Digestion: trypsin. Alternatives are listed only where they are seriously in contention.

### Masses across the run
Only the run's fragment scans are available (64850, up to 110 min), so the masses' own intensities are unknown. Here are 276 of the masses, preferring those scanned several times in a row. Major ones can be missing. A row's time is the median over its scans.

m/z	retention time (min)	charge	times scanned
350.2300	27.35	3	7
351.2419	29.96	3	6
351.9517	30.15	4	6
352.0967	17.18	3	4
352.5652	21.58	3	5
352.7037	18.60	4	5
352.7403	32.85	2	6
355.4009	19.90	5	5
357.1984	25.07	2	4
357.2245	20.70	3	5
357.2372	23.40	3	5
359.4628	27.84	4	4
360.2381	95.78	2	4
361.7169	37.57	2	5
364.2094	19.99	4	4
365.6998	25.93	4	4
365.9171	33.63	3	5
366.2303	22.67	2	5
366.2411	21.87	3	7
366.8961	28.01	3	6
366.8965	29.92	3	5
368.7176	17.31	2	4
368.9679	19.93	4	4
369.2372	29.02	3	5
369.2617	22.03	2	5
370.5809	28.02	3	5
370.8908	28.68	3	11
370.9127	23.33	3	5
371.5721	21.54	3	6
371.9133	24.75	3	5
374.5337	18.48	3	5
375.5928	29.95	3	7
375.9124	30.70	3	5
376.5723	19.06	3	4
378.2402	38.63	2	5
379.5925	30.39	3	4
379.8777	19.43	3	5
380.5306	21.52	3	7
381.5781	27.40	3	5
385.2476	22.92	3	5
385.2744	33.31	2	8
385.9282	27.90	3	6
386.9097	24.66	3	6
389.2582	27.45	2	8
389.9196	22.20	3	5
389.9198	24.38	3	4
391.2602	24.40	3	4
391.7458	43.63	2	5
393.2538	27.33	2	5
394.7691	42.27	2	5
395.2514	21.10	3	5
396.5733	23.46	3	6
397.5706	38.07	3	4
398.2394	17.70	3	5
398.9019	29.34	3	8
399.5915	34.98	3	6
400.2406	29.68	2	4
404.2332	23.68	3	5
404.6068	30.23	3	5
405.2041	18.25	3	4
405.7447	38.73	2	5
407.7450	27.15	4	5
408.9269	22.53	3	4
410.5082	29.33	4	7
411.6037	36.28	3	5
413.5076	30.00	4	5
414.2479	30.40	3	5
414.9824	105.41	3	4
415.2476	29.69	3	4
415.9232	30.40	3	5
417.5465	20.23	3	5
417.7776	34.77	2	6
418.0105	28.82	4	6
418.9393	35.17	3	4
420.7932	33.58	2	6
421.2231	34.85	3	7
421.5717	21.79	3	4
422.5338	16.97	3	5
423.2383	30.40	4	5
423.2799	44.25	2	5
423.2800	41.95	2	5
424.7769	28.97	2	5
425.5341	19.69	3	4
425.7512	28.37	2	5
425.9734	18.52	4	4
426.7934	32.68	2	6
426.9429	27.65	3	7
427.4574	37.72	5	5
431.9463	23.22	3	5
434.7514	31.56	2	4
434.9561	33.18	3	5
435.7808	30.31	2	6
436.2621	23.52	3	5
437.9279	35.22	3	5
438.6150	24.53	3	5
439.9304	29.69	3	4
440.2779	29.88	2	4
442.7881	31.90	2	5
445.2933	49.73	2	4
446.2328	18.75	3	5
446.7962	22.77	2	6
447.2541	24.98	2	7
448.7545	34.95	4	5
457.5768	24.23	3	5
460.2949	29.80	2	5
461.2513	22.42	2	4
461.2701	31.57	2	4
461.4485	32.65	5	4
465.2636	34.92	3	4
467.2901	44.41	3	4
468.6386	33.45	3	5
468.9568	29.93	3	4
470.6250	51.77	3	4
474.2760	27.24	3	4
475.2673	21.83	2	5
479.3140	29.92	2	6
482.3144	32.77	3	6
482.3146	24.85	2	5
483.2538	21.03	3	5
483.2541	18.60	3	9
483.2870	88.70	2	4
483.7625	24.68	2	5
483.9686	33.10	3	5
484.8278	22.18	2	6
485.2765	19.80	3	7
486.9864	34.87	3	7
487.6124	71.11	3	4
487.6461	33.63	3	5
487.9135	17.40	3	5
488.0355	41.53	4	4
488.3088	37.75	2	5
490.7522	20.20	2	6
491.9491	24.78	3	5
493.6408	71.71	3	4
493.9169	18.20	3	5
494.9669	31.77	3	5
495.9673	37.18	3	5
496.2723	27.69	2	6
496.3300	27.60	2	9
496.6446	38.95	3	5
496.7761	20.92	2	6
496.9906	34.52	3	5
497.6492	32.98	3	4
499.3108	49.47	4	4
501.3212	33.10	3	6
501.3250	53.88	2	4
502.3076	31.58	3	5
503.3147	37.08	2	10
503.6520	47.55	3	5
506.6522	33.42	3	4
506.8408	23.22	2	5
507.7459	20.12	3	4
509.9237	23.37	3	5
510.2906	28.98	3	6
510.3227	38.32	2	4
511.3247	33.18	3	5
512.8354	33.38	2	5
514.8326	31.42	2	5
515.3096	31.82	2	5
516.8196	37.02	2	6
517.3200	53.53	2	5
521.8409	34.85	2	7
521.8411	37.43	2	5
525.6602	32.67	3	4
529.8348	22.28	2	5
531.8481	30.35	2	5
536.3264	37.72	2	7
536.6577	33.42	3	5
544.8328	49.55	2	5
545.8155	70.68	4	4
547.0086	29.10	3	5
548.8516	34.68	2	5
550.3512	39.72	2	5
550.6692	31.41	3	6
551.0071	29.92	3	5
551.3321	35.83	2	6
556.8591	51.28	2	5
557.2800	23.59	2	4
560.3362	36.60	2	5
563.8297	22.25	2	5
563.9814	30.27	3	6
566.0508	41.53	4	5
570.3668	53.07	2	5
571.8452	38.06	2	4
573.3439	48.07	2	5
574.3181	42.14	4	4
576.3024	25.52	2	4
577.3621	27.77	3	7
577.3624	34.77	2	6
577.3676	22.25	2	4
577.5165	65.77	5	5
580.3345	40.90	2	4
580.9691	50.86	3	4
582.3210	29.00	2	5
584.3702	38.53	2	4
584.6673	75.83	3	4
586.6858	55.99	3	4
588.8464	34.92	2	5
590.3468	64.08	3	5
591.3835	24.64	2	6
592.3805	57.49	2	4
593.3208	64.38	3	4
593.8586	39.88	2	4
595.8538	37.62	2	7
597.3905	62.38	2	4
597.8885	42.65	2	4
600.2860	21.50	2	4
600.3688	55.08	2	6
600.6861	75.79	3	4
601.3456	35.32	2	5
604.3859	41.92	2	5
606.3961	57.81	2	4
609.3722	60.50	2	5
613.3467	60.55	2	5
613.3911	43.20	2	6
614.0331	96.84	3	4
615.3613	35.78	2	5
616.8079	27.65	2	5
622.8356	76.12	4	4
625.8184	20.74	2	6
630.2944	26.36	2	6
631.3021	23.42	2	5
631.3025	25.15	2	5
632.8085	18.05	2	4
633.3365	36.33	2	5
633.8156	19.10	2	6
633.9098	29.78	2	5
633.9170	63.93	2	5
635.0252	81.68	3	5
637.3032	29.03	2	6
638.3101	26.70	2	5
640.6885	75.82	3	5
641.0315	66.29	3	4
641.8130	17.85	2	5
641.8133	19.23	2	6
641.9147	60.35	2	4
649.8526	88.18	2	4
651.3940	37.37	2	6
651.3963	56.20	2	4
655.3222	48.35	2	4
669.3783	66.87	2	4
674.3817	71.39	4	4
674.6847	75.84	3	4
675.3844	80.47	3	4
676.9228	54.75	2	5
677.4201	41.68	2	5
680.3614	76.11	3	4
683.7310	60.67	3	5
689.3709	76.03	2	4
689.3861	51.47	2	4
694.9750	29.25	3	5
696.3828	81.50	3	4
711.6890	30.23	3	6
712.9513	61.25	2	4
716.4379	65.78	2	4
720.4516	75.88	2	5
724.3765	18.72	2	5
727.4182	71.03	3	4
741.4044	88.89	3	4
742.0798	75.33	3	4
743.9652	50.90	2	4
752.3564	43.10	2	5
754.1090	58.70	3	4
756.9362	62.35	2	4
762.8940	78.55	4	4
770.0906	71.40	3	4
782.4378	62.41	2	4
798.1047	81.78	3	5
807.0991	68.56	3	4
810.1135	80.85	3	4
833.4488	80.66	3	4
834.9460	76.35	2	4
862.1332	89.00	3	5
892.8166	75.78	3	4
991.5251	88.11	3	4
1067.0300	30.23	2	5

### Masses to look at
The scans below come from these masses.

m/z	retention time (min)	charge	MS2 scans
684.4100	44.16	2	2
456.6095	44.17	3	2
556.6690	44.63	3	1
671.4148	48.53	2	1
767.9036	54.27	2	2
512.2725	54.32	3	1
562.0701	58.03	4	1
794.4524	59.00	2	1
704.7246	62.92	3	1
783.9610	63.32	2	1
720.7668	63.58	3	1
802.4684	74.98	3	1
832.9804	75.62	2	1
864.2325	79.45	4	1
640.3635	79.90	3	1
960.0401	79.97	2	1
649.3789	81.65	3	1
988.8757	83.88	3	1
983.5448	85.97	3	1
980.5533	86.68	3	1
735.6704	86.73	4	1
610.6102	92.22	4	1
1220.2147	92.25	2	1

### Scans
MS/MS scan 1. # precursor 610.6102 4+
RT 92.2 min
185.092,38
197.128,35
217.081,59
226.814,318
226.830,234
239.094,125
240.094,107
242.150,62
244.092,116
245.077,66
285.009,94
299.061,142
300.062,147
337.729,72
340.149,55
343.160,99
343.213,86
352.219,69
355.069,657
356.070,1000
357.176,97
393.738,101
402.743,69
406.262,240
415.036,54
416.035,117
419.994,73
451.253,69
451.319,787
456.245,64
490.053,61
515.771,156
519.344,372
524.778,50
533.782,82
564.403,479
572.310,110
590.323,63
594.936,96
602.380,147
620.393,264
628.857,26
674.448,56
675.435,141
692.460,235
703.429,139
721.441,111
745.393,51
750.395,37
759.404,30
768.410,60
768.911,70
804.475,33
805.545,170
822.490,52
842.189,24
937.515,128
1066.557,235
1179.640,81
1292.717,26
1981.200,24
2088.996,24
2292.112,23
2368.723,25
Rank 1: (+304.21)-TITTTDELLNEVIQLK(+304.21) (0.99)
Annotated peaks: 451.319 is y1, 564.403 is y2, 692.460 is y3, 805.545 is y4, 406.262 is b1, 519.344 is b2, 620.393 is b3, 721.441 is b4, 822.490 is b5, 937.515 is b6, 1066.557 is b7, 1179.640 is b8, 1292.717 is b9, 674.448 is y3-H2O, 675.435 is y3-NH3, 602.380 is b3-H2O, 703.429 is b4-H2O, 804.475 is b5-H2O, 217.081 is int TD, 242.150 is int IQ, 244.092 is int NE, 245.077 is int DE, 343.160 is int NEV, 357.176 is int LNE, 456.245 is int LNEV

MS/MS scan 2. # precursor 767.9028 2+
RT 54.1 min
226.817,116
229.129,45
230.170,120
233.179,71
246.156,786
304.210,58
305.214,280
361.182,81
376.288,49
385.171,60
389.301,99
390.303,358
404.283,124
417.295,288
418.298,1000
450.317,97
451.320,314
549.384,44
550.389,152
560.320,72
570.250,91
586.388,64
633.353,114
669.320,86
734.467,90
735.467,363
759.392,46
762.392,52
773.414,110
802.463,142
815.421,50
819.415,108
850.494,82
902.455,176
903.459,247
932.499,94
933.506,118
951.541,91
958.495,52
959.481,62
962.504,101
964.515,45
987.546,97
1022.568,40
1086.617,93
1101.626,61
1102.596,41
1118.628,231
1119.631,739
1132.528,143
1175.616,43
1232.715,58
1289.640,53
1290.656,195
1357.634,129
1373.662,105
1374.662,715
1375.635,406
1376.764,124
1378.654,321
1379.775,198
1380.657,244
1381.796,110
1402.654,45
Rank 1: (+304.21)-VNDEGIIEDAR (0.99)
Annotated peaks: 246.156 is y2, 361.182 is y3, 773.414 is y7, 902.455 is y8, 404.283 is b1, 633.353 is b3, 762.392 is b4, 819.415 is b5, 932.499 is b6, 1289.640 is b9, 229.129 is y2-NH3, 376.288 is a1, 759.392 is precursor-NH3++, 305.214 is whole tag

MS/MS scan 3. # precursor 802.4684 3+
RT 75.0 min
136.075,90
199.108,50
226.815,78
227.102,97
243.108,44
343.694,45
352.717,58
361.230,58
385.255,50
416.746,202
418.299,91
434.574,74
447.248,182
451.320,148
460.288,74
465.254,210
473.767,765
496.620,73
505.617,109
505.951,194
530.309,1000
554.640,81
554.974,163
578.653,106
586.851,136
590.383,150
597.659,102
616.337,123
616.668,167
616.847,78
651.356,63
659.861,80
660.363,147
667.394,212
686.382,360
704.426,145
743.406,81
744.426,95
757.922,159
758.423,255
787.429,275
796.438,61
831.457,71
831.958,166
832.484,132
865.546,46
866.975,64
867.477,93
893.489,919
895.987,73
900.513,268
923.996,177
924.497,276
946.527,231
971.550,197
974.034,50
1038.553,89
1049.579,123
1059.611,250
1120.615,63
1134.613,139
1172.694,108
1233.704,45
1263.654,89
Rank 1: (+304.21)-ITANQNLIIAGVPESEK(+304.21) (0.99)
Annotated peaks: 451.320 is y1, 667.394 is y3, 796.438 is y4, 893.489 is y5, 447.248 is y5++, 1049.579 is y7, 1120.615 is y8, 1233.704 is y9, 418.299 is b1, 590.383 is b3, 704.426 is b4, 832.484 is b5, 946.527 is b6, 1059.611 is b7, 1172.694 is b8

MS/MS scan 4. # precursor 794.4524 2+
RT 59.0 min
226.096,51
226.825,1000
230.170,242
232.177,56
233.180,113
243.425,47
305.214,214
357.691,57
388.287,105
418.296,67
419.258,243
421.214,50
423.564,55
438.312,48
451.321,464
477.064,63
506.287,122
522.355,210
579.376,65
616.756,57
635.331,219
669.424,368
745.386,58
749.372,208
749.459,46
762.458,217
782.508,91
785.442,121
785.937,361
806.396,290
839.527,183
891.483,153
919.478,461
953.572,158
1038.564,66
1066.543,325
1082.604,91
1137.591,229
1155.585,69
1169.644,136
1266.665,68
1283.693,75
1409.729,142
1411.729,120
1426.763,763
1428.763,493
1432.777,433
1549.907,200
Rank 1: (+304.21)-NSENGLFAK(+304.21) (0.99)
Annotated peaks: 451.321 is y1, 522.355 is y2, 669.424 is y3, 782.508 is y4, 839.527 is y5, 953.572 is y6, 1082.604 is y7, 1169.644 is y8, 419.258 is b1, 506.287 is b2, 635.331 is b3, 749.372 is b4, 806.396 is b5, 919.478 is b6, 1066.543 is b7, 1137.591 is b8, 891.483 is a6, 785.442 is precursor-H2O++, 785.937 is precursor-NH3++, 305.214 is whole tag

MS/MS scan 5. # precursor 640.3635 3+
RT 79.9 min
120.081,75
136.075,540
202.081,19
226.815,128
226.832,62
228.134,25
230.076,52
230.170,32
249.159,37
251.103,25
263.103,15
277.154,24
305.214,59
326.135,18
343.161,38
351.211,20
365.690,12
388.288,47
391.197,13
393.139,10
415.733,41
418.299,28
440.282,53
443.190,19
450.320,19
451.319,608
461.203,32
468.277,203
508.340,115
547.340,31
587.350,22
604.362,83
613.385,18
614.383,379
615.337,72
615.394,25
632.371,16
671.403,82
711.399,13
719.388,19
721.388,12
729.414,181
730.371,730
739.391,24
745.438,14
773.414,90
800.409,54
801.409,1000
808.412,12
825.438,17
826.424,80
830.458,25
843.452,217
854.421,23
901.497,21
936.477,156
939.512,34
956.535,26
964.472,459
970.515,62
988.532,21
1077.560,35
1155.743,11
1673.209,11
Rank 1: (+304.21)-LEGPEASFLYGK(+304.21) (0.99)
Annotated peaks: 451.319 is y1, 508.340 is y2, 671.403 is y3, 418.299 is b1, 547.340 is b2, 604.362 is b3, 830.458 is b5, 901.497 is b6, 988.532 is b7, 970.515 is b7-H2O, 120.081 is imm. F, 136.075 is imm. Y, 305.214 is whole tag
Looks chimeric with: (+304.21)-YFDAYLNDYK(+304.21) (3+, m/z 640.67): 614.383 is y2, 729.414 is y3, 730.371 is b3, 801.409 is b4, 843.452 is y4, 956.535 is y5, 964.472 is b5, 1077.560 is b6

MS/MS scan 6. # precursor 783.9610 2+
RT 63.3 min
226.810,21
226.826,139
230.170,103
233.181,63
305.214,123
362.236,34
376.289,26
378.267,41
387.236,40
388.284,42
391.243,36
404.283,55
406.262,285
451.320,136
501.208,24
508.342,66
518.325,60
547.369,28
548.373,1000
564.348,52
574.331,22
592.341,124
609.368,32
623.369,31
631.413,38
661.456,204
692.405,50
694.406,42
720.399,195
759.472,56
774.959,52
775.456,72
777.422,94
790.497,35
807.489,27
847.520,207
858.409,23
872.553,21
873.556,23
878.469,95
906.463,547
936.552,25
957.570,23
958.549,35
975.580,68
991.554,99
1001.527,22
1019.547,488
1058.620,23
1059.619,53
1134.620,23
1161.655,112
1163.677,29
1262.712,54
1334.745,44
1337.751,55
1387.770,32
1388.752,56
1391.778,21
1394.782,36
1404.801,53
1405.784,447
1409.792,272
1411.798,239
Rank 1: (+304.21)-TWQGELPK(+304.21) (0.99)
Annotated peaks: 451.320 is y1, 548.373 is y2, 661.456 is y3, 790.497 is y4, 847.520 is y5, 975.580 is y6, 1161.655 is y7, 406.262 is b1, 592.341 is b2, 720.399 is b3, 777.422 is b4, 906.463 is b5, 1019.547 is b6, 387.236 is y4-NH3++, 957.570 is y6-H2O, 958.549 is y6-NH3, 574.331 is b2-H2O, 378.267 is a1, 564.348 is a2, 692.405 is a3, 878.469 is a5, 991.554 is a6, 774.959 is precursor-H2O++, 501.208 is int WQGE, 305.214 is whole tag, 775.456 is precursor-H2O++ isotope
Looks chimeric with: (+304.21)-VNIQIADGK(+304.21) (2+, m/z 783.48): 508.342 is y2, 518.325 is b2, 623.369 is y3, 631.413 is b3, 694.406 is y4, 759.472 is b4, 807.489 is y5, 872.553 is b5, 1058.620 is b7

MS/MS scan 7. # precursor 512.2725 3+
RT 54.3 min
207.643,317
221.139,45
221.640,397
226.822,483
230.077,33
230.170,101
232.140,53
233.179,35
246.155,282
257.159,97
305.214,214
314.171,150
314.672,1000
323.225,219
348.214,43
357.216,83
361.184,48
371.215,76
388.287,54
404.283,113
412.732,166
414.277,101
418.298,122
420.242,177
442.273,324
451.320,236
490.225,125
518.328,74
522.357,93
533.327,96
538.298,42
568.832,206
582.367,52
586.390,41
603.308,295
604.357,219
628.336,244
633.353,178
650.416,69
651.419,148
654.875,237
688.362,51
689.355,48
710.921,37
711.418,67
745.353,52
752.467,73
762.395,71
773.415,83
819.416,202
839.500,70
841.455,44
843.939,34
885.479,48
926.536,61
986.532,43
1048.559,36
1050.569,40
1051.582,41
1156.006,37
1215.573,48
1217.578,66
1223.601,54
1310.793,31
Same neutral mass as scan 2, in a different charge state and at about the same time. Recurring here: scan 2's b1, b3, b4, b5, y2, y3 and y7.
Rank 1: (+304.21)-VNDEGIIEDAR (0.99)
Annotated peaks: 246.155 is y2, 361.184 is y3, 490.225 is y4, 603.308 is y5, 773.415 is y7, 404.283 is b1, 518.328 is b2, 633.353 is b3, 762.395 is b4, 819.416 is b5, 305.214 is whole tag

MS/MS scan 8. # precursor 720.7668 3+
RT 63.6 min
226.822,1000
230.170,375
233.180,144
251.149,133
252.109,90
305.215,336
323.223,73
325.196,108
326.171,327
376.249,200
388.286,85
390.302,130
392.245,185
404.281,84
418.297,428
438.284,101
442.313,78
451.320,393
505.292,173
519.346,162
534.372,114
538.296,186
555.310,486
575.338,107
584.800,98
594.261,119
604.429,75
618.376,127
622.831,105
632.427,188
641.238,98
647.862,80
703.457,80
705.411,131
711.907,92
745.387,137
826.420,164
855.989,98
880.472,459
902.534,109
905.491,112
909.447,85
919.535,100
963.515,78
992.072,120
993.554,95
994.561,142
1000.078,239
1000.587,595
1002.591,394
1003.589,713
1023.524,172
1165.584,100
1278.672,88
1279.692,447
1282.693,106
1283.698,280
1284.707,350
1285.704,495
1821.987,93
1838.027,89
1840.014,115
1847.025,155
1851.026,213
Rank 1: (+304.21)-AEISAEGMALK(+304.21)K(+304.21) (0.90)
Annotated peaks: 451.320 is y1, 442.313 is y2++, 534.372 is y4++, 376.249 is b1, 505.292 is b2, 618.376 is b3, 705.411 is b4, 905.491 is b6, 305.215 is whole tag

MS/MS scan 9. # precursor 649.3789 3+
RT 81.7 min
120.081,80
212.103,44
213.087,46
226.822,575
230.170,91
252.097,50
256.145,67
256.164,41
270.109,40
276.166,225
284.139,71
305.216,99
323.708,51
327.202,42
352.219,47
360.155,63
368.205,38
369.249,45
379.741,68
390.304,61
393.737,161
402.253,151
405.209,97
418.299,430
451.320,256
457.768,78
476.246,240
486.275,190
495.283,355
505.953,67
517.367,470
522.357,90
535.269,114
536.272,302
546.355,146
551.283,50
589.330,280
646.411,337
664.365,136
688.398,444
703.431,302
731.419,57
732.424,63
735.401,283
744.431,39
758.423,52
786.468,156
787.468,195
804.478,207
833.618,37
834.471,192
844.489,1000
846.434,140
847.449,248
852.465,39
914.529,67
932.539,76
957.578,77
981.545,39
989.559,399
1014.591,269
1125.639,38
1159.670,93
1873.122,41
Rank 1: (+304.21)-LVEGTQGIGVVLAETR (0.99)
Annotated peaks: 276.166 is y2, 405.209 is y3, 476.246 is y4, 589.330 is y5, 688.398 is y6, 787.468 is y7, 844.489 is y8, 957.578 is y9, 1014.591 is y10, 418.299 is b1, 517.367 is b2, 646.411 is b3, 703.431 is b4, 804.478 is b5, 932.539 is b6, 989.559 is b7, 1159.670 is b9, 786.468 is b5-H2O, 914.529 is b6-H2O, 390.304 is a1, 256.164 is int GVV, 327.202 is int GIGV, 369.249 is int IGVV, 305.216 is whole tag

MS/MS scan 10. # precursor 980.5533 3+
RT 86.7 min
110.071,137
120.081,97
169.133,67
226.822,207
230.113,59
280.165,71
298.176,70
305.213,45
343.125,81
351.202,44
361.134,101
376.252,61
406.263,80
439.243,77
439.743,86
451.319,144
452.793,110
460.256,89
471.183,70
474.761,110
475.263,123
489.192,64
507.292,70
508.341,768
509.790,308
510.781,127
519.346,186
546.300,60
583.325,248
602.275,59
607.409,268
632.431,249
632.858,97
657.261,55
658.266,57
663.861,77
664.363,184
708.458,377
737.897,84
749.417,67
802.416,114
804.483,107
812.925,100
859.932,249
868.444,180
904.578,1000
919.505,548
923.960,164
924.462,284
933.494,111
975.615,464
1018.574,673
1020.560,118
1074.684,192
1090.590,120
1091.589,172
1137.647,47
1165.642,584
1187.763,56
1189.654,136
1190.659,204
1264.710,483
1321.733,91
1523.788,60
Rank 1: (+304.21)-TIIGDDVFVGSDTQLVAPVTVGK(+304.21) (0.99)
Annotated peaks: 451.319 is y1, 508.341 is y2, 607.409 is y3, 708.458 is y4, 904.578 is y6, 452.793 is y6++, 975.615 is y7, 1074.684 is y8, 1187.763 is y9, 406.263 is b1, 519.346 is b2, 632.431 is b3, 804.483 is b5, 919.505 is b6, 1018.574 is b7, 1165.642 is b8, 1264.710 is b9, 1321.733 is b10, 1523.788 is b12, 1137.647 is a8, 230.113 is int TQ, 280.165 is int PVT-H2O, 298.176 is int PVT, 361.134 is int GSDT, 120.081 is imm. F, 305.213 is whole tag

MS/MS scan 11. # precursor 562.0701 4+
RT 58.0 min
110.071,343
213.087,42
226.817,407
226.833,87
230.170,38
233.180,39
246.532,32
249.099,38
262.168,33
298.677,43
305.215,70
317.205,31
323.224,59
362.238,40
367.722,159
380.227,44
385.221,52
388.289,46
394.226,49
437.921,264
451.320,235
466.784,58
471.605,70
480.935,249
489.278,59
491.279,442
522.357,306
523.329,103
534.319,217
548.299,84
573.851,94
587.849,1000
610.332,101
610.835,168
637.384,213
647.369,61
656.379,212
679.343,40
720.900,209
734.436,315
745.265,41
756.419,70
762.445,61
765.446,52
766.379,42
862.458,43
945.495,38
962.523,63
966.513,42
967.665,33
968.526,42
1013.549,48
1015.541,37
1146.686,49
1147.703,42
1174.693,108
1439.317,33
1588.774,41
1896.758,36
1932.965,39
Rank 1: (+304.21)-RTAWLLEHEAPDAK(+304.21) (0.99)
Annotated peaks: 451.320 is y1, 522.357 is y2, 637.384 is y3, 734.436 is y4, 367.722 is y4++, 317.205 is b3++, 466.784 is b5++, 523.329 is b6++, 1174.693 is b7, 587.849 is b7++, 656.379 is b8++, 437.921 is b8+++, 720.900 is b9++, 480.935 is b9+++, 756.419 is b10++, 862.458 is b12++, 647.369 is b8-H2O++, 213.087 is int PD, 110.071 is imm. H, 305.215 is whole tag

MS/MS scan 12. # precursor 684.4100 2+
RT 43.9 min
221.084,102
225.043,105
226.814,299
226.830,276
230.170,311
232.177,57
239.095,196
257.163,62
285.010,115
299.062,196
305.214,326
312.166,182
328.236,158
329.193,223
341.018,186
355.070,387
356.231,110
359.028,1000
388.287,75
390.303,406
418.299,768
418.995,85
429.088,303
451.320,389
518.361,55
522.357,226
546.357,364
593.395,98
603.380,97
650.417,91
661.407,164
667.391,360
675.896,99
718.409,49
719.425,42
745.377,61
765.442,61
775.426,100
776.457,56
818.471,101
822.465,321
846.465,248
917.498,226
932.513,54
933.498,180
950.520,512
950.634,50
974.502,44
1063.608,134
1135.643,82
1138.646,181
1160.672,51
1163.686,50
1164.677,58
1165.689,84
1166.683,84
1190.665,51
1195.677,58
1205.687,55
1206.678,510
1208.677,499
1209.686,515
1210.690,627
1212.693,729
Rank 1: (+304.21)-IQGS(+27.99)GAAK(+304.21) (0.90)
Annotated peaks: 451.320 is y1, 522.357 is y2, 593.395 is y3, 650.417 is y4, 765.442 is y5, 822.465 is y6, 950.520 is y7, 418.299 is b1, 546.357 is b2, 603.380 is b3, 718.409 is b4, 775.426 is b5, 846.465 is b6, 917.498 is b7, 932.513 is y7-H2O, 933.498 is y7-NH3, 390.303 is a1, 518.361 is a2, 818.471 is a6, 675.896 is precursor-NH3++, 305.214 is whole tag

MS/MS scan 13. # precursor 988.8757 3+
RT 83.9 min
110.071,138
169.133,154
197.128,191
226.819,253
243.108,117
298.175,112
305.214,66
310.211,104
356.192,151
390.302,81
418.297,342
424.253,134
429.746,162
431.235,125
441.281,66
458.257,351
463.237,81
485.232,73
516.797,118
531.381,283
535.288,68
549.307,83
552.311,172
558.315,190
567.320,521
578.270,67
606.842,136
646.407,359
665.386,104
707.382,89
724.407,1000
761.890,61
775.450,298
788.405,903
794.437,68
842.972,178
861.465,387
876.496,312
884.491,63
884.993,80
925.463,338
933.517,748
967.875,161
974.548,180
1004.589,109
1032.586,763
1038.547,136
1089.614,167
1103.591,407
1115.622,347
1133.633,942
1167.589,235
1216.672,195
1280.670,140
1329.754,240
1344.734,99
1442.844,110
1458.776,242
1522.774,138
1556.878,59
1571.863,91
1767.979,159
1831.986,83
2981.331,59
Rank 1: (+304.21)-LIDETGVTPVINQIELHPLM(+15.99)QQR (0.99)
Annotated peaks: 431.235 is y3, 578.270 is y4, 788.405 is y6, 925.463 is y7, 463.237 is y7++, 1038.547 is y8, 1167.589 is y9, 1280.670 is y10, 1522.774 is y12, 761.890 is y12++, 1831.986 is y15, 418.297 is b1, 531.381 is b2, 646.407 is b3, 775.450 is b4, 876.496 is b5, 933.517 is b6, 1032.586 is b7, 1133.633 is b8, 1329.754 is b10, 1442.844 is b11, 1556.878 is b12, 724.407 is y6-CH4SO, 861.465 is y7-CH4SO, 974.548 is y8-CH4SO, 1103.591 is y9-CH4SO, 1216.672 is y10-CH4SO, 1344.734 is y11-CH4SO, 1458.776 is y12-CH4SO, 1571.863 is y13-CH4SO, 1767.979 is y15-CH4SO, 1115.622 is b8-H2O, 390.302 is a1, 1004.589 is a7, 169.133 is int PV-CO, 197.128 is int PV, 243.108 is int NQ, 298.175 is int VTP, 310.211 is int PVI, 356.192 is int INQ, 424.253 is int PVIN, 485.232 is int NQIE, 552.311 is int PVINQ, 110.071 is imm. H, 305.214 is whole tag

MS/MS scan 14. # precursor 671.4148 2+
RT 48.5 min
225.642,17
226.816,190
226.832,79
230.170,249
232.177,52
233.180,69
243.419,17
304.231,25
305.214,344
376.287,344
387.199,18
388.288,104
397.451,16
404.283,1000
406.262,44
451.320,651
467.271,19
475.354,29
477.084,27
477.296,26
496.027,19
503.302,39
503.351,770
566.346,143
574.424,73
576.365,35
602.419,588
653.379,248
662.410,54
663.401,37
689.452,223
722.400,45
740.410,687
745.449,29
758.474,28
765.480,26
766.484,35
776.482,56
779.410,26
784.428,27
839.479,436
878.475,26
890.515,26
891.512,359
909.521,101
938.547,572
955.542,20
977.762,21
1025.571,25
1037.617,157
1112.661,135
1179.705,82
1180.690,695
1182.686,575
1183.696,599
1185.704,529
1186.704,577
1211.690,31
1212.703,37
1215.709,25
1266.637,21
Rank 1: (+304.21)-VVVSSDK(+304.21) (0.99)
Annotated peaks: 451.320 is y1, 566.346 is y2, 653.379 is y3, 740.410 is y4, 839.479 is y5, 938.547 is y6, 404.283 is b1, 503.351 is b2, 602.419 is b3, 689.452 is b4, 776.482 is b5, 891.512 is b6, 722.400 is y4-H2O, 758.474 is b5-H2O, 376.287 is a1, 475.354 is a2, 574.424 is a3, 662.410 is precursor-H2O++, 305.214 is whole tag

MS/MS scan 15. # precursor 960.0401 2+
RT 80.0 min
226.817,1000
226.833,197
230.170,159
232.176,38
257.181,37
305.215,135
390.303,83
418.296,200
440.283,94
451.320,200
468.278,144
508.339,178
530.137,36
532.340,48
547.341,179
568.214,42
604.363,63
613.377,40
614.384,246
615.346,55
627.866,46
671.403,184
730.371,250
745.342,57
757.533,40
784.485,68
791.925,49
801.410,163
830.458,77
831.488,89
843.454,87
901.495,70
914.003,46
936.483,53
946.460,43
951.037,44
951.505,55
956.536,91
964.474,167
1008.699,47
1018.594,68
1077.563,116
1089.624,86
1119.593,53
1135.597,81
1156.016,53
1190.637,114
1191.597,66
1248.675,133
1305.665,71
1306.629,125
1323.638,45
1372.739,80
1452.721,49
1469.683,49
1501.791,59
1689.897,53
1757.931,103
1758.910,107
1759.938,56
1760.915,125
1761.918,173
The same neutral mass as scan 5, in a different charge state and at about the same time. The peaks in common include scan 5's b1, b2, b3, b5, b6, y1, y2 and y3.
Rank 1: (+304.21)-LEGPEASFLYGK(+304.21) (0.99)
Annotated peaks: 451.320 is y1, 508.339 is y2, 671.403 is y3, 784.485 is y4, 1018.594 is y6, 1089.624 is y7, 1372.739 is y10, 1501.791 is y11, 418.296 is b1, 547.341 is b2, 604.363 is b3, 830.458 is b5, 901.495 is b6, 1135.597 is b8, 1248.675 is b9, 390.303 is a1, 951.037 is precursor-H2O++, 305.215 is whole tag
Looks chimeric with: (+304.21)-YFDAYLNDYK(+304.21) (2+, m/z 960.50): 614.384 is y2, 615.346 is b2, 730.371 is b3, 801.410 is b4, 843.454 is y4, 956.536 is y5, 964.474 is b5, 1077.563 is b6, 1119.593 is y6, 1190.637 is y7, 1191.597 is b7, 1305.665 is y8, 1306.629 is b8, 1469.683 is b9

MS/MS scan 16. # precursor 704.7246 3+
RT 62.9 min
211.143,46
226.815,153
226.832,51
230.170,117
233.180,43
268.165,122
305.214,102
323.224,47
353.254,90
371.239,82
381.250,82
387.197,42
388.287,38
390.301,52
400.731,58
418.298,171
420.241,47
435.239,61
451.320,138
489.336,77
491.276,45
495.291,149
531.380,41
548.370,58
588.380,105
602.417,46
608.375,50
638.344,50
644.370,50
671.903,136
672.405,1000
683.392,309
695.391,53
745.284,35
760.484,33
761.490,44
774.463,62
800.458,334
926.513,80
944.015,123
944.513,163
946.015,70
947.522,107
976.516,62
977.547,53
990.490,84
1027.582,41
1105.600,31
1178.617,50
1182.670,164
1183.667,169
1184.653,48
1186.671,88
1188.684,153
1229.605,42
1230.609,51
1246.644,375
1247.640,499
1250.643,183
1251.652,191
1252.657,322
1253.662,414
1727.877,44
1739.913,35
Rank 1: (+304.21)-DAFWEM(+15.99)K(+304.21)EK(+304.21) (0.90)
Annotated peaks: 451.320 is y1, 420.241 is b1, 491.276 is b2, 638.344 is b3, 683.392 is precursor-CH4SO+++, 305.214 is whole tag

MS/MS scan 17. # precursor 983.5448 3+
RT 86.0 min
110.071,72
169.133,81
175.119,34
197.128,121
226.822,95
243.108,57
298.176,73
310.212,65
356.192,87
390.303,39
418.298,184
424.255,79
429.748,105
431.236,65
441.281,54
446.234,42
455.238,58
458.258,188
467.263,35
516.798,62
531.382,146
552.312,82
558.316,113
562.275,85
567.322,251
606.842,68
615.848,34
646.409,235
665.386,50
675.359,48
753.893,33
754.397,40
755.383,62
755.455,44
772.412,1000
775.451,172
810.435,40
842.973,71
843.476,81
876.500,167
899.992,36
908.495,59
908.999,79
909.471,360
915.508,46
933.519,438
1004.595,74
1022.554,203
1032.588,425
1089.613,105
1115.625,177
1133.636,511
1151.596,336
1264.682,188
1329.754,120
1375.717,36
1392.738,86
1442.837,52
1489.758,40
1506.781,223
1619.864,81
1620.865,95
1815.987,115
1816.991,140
Compared with scan 13, the neutral mass is about 15.99 Da lighter. Recurring here: that scan's b4, b5, b6, b7, b8, b10, b11 and y3. Moved by the same mass, divided by the ion's charge: that scan's y4 to 562.275, y6 to 772.412, y7 to 909.471, y7++ to 455.238, y8 to 1022.554.
Rank 1: (+304.21)-LIDETGVTPVINQIELHPLMQQR (0.99)
Annotated peaks: 175.119 is y1, 431.236 is y3, 562.275 is y4, 675.359 is y5, 772.412 is y6, 909.471 is y7, 455.238 is y7++, 1022.554 is y8, 1151.596 is y9, 1264.682 is y10, 1392.738 is y11, 1506.781 is y12, 753.893 is y12++, 1619.864 is y13, 810.435 is y13++, 1815.987 is y15, 908.495 is y15++, 418.298 is b1, 531.382 is b2, 646.409 is b3, 775.451 is b4, 876.500 is b5, 933.519 is b6, 1032.588 is b7, 1133.636 is b8, 1329.754 is b10, 1442.837 is b11, 755.383 is y6-NH3, 1375.717 is y11-NH3, 1489.758 is y12-NH3, 915.508 is b6-H2O, 1115.625 is b8-H2O, 390.303 is a1, 1004.595 is a7, 169.133 is int PV-CO, 197.128 is int PV, 243.108 is int NQ, 298.176 is int VTP, 310.212 is int PVI, 356.192 is int INQ, 424.255 is int PVIN, 552.312 is int PVINQ, 110.071 is imm. H, 754.397 is y12++ isotope, 908.999 is y15++ isotope, 1620.865 is y13 isotope, 1816.991 is y15 isotope

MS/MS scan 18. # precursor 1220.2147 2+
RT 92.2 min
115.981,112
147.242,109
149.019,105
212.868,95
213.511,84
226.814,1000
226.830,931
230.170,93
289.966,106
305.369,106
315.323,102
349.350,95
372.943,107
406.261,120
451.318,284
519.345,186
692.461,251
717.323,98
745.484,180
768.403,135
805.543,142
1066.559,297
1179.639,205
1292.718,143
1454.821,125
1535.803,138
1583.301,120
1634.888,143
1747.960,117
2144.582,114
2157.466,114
The same neutral mass as scan 1, at another charge and at about the same time. The peaks in common include scan 1's b1, b2, b7, b8, b9, y1, y3 and y4.
Rank 1: (+304.21)-TITTTDELLNEVIQLK(+304.21) (0.99)
Annotated peaks: 451.318 is y1, 692.461 is y3, 805.543 is y4, 406.261 is b1, 519.345 is b2, 1066.559 is b7, 1179.639 is b8, 1292.718 is b9, 1535.803 is b11, 1634.888 is b12, 1747.960 is b13

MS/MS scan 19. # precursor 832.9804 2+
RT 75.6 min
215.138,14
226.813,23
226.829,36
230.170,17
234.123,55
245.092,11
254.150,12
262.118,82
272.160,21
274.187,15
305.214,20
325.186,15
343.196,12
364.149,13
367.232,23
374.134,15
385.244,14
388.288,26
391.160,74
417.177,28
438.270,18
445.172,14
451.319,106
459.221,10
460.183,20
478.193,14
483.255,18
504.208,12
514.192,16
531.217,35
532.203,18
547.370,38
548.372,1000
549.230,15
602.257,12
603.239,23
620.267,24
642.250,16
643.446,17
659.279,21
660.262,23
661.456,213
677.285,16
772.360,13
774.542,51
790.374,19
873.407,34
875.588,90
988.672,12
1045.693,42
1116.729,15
Rank 1: NFESAAGLTIIPK(+304.21) (0.99)
Annotated peaks: 451.319 is y1, 548.372 is y2, 661.456 is y3, 774.542 is y4, 875.588 is y5, 988.672 is y6, 1045.693 is y7, 1116.729 is y8, 262.118 is b2, 391.160 is b3, 478.193 is b4, 549.230 is b5, 620.267 is b6, 677.285 is b7, 790.374 is b8, 643.446 is y3-H2O, 245.092 is b2-NH3, 374.134 is b3-NH3, 460.183 is b4-H2O, 531.217 is b5-H2O, 532.203 is b5-NH3, 602.257 is b6-H2O, 603.239 is b6-NH3, 659.279 is b7-H2O, 660.262 is b7-NH3, 772.360 is b8-H2O, 873.407 is b9-H2O, 234.123 is a2, 215.138 is int LT, 254.150 is int GLT-H2O, 272.160 is int GLT, 343.196 is int AGLT, 364.149 is int FES, 385.244 is int GLTI, 305.214 is whole tag

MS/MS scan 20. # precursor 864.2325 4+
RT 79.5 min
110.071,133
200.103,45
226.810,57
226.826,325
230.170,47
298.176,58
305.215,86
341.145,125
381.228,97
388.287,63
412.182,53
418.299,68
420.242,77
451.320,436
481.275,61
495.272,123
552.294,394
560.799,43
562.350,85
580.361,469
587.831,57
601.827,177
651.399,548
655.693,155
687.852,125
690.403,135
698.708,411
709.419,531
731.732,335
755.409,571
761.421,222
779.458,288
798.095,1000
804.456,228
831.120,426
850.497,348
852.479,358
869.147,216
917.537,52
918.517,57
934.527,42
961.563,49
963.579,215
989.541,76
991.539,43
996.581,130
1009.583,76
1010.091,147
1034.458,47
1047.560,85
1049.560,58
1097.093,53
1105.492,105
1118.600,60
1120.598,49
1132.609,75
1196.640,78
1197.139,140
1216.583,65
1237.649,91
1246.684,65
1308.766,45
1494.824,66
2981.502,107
Rank 1: (+304.21)-DFTIAHNVNSK(+304.21)EEVAQVLAQAEK(+304.21) (0.99)
Annotated peaks: 451.320 is y1, 580.361 is y2, 651.399 is y3, 779.458 is y4, 850.497 is y5, 963.579 is y6, 420.242 is b1, 852.479 is b5, 989.541 is b6, 495.272 is b6++, 552.294 is b7++, 601.827 is b8++, 918.517 is b11++, 655.693 is b12+++, 1047.560 is b13++, 698.708 is b13+++, 1097.093 is b14++, 731.732 is b14+++, 1132.609 is b15++, 755.409 is b15+++, 1196.640 is b16++, 798.095 is b16+++, 831.120 is b17+++, 562.350 is y2-H2O, 381.228 is y4-H2O++, 200.103 is int AQ, 110.071 is imm. H, 305.215 is whole tag, 1197.139 is b16++ isotope

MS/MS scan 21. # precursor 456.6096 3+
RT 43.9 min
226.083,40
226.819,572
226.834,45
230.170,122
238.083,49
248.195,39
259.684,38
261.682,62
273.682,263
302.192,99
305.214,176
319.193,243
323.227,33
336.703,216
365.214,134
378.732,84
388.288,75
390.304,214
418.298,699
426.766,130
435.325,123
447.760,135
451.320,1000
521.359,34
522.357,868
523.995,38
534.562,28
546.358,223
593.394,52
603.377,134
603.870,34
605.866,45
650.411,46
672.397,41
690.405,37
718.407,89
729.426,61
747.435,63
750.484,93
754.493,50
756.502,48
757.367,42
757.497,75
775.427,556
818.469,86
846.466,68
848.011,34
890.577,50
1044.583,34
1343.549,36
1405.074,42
The same neutral mass as scan 12, in a different charge state and at about the same time. Shared peaks include that scan's b3, b4, b5, b6, y1, y2, y3 and y4.
Rank 1: (+304.21)-IQGS(+27.99)GAAK(+304.21) (0.90)
Annotated peaks: 451.320 is y1, 522.357 is y2, 261.682 is y2++, 593.394 is y3, 650.411 is y4, 418.298 is b1, 546.358 is b2, 603.377 is b3, 718.407 is b4, 775.427 is b5, 846.466 is b6, 747.435 is y5-H2O, 390.304 is a1, 690.405 is a4, 818.469 is a6, 305.214 is whole tag

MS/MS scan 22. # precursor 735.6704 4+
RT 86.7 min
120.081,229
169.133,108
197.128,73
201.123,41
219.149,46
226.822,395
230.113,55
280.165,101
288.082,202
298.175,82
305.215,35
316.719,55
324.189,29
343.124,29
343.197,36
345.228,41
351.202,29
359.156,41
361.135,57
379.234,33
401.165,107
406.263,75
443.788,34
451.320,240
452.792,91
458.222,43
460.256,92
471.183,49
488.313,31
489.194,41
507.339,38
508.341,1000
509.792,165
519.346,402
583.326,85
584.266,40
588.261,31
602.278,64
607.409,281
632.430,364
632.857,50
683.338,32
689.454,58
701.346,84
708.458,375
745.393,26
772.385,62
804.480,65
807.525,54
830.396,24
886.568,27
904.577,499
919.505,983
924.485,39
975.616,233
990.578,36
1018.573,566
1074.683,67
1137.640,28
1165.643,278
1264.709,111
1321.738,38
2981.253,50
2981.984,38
Same neutral mass as scan 10, at another charge and at about the same time. Recurring here: scan 10's y1, y2, y3, y4, y6, y6++, y7 and y8.
Rank 1: (+304.21)-TIIGDDVFVGSDTQLVAPVTVGK(+304.21) (0.99)
Annotated peaks: 451.320 is y1, 508.341 is y2, 607.409 is y3, 708.458 is y4, 807.525 is y5, 904.577 is y6, 452.792 is y6++, 975.616 is y7, 488.313 is y7++, 1074.683 is y8, 406.263 is b1, 519.346 is b2, 632.430 is b3, 689.454 is b4, 804.480 is b5, 919.505 is b6, 1018.573 is b7, 1165.643 is b8, 1264.709 is b9, 1321.738 is b10, 886.568 is y6-H2O, 443.788 is y6-H2O++, 990.578 is a7, 1137.640 is a8, 169.133 is int PV-CO, 197.128 is int PV, 201.123 is int VT, 230.113 is int TQ, 280.165 is int PVT-H2O, 288.082 is int GDD, 298.175 is int PVT, 343.197 is int TQL, 359.156 is int VGSD, 361.135 is int GSDT, 401.165 is int IGDD, 458.222 is int DTQL, 120.081 is imm. F, 305.215 is whole tag

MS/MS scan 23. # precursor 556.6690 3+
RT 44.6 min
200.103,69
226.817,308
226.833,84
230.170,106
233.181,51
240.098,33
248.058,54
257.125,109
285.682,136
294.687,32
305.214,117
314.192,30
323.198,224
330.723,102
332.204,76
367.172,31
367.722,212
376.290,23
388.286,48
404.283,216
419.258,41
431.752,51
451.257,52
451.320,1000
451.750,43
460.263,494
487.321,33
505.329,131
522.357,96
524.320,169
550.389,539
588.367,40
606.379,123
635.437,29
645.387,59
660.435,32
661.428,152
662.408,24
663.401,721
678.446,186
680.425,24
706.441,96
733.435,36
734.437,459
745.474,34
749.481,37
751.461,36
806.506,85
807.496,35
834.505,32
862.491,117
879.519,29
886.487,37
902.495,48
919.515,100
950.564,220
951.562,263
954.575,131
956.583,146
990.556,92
Rank 1: (+304.21)-VTTGAQGAQVK(+304.21) (0.99)
Annotated peaks: 451.320 is y1, 550.389 is y2, 678.446 is y3, 749.481 is y4, 806.506 is y5, 404.283 is b1, 505.329 is b2, 606.379 is b3, 663.401 is b4, 734.437 is b5, 862.491 is b6, 919.515 is b7, 990.556 is b8, 660.435 is y3-H2O, 487.321 is b2-H2O, 588.367 is b3-H2O, 645.387 is b4-H2O, 902.495 is b7-NH3, 376.290 is a1, 706.441 is a5, 834.505 is precursor++, 200.103 is int AQ, 257.125 is int GAQ, 305.214 is whole tag

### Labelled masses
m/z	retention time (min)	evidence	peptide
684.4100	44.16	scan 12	(+304.21)-IQGS(+27.99)GAAK(+304.21)
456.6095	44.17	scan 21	(+304.21)-IQGS(+27.99)GAAK(+304.21)
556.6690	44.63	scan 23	(+304.21)-VTTGAQGAQVK(+304.21)
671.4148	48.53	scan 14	(+304.21)-VVVSSDK(+304.21)
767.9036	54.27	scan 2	(+304.21)-VNDEGIIEDAR
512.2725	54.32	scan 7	(+304.21)-VNDEGIIEDAR
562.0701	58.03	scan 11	(+304.21)-RTAWLLEHEAPDAK(+304.21)
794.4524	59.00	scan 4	(+304.21)-NSENGLFAK(+304.21)
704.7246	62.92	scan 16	(+304.21)-DAFWEM(+15.99)K(+304.21)EK(+304.21)
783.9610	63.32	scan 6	(+304.21)-TWQGELPK(+304.21)
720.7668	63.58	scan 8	(+304.21)-AEISAEGMALK(+304.21)K(+304.21)
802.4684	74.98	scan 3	(+304.21)-ITANQNLIIAGVPESEK(+304.21)
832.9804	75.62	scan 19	NFESAAGLTIIPK(+304.21)
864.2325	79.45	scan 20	(+304.21)-DFTIAHNVNSK(+304.21)EEVAQVLAQAEK(+304.21)
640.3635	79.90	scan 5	(+304.21)-LEGPEASFLYGK(+304.21)
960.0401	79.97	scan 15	(+304.21)-LEGPEASFLYGK(+304.21)
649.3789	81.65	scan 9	(+304.21)-LVEGTQGIGVVLAETR
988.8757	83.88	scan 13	(+304.21)-LIDETGVTPVINQIELHPLM(+15.99)QQR
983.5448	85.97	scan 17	(+304.21)-LIDETGVTPVINQIELHPLMQQR
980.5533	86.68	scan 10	(+304.21)-TIIGDDVFVGSDTQLVAPVTVGK(+304.21)
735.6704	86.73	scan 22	(+304.21)-TIIGDDVFVGSDTQLVAPVTVGK(+304.21)
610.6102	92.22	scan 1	(+304.21)-TITTTDELLNEVIQLK(+304.21)
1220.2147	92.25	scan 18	(+304.21)-TITTTDELLNEVIQLK(+304.21)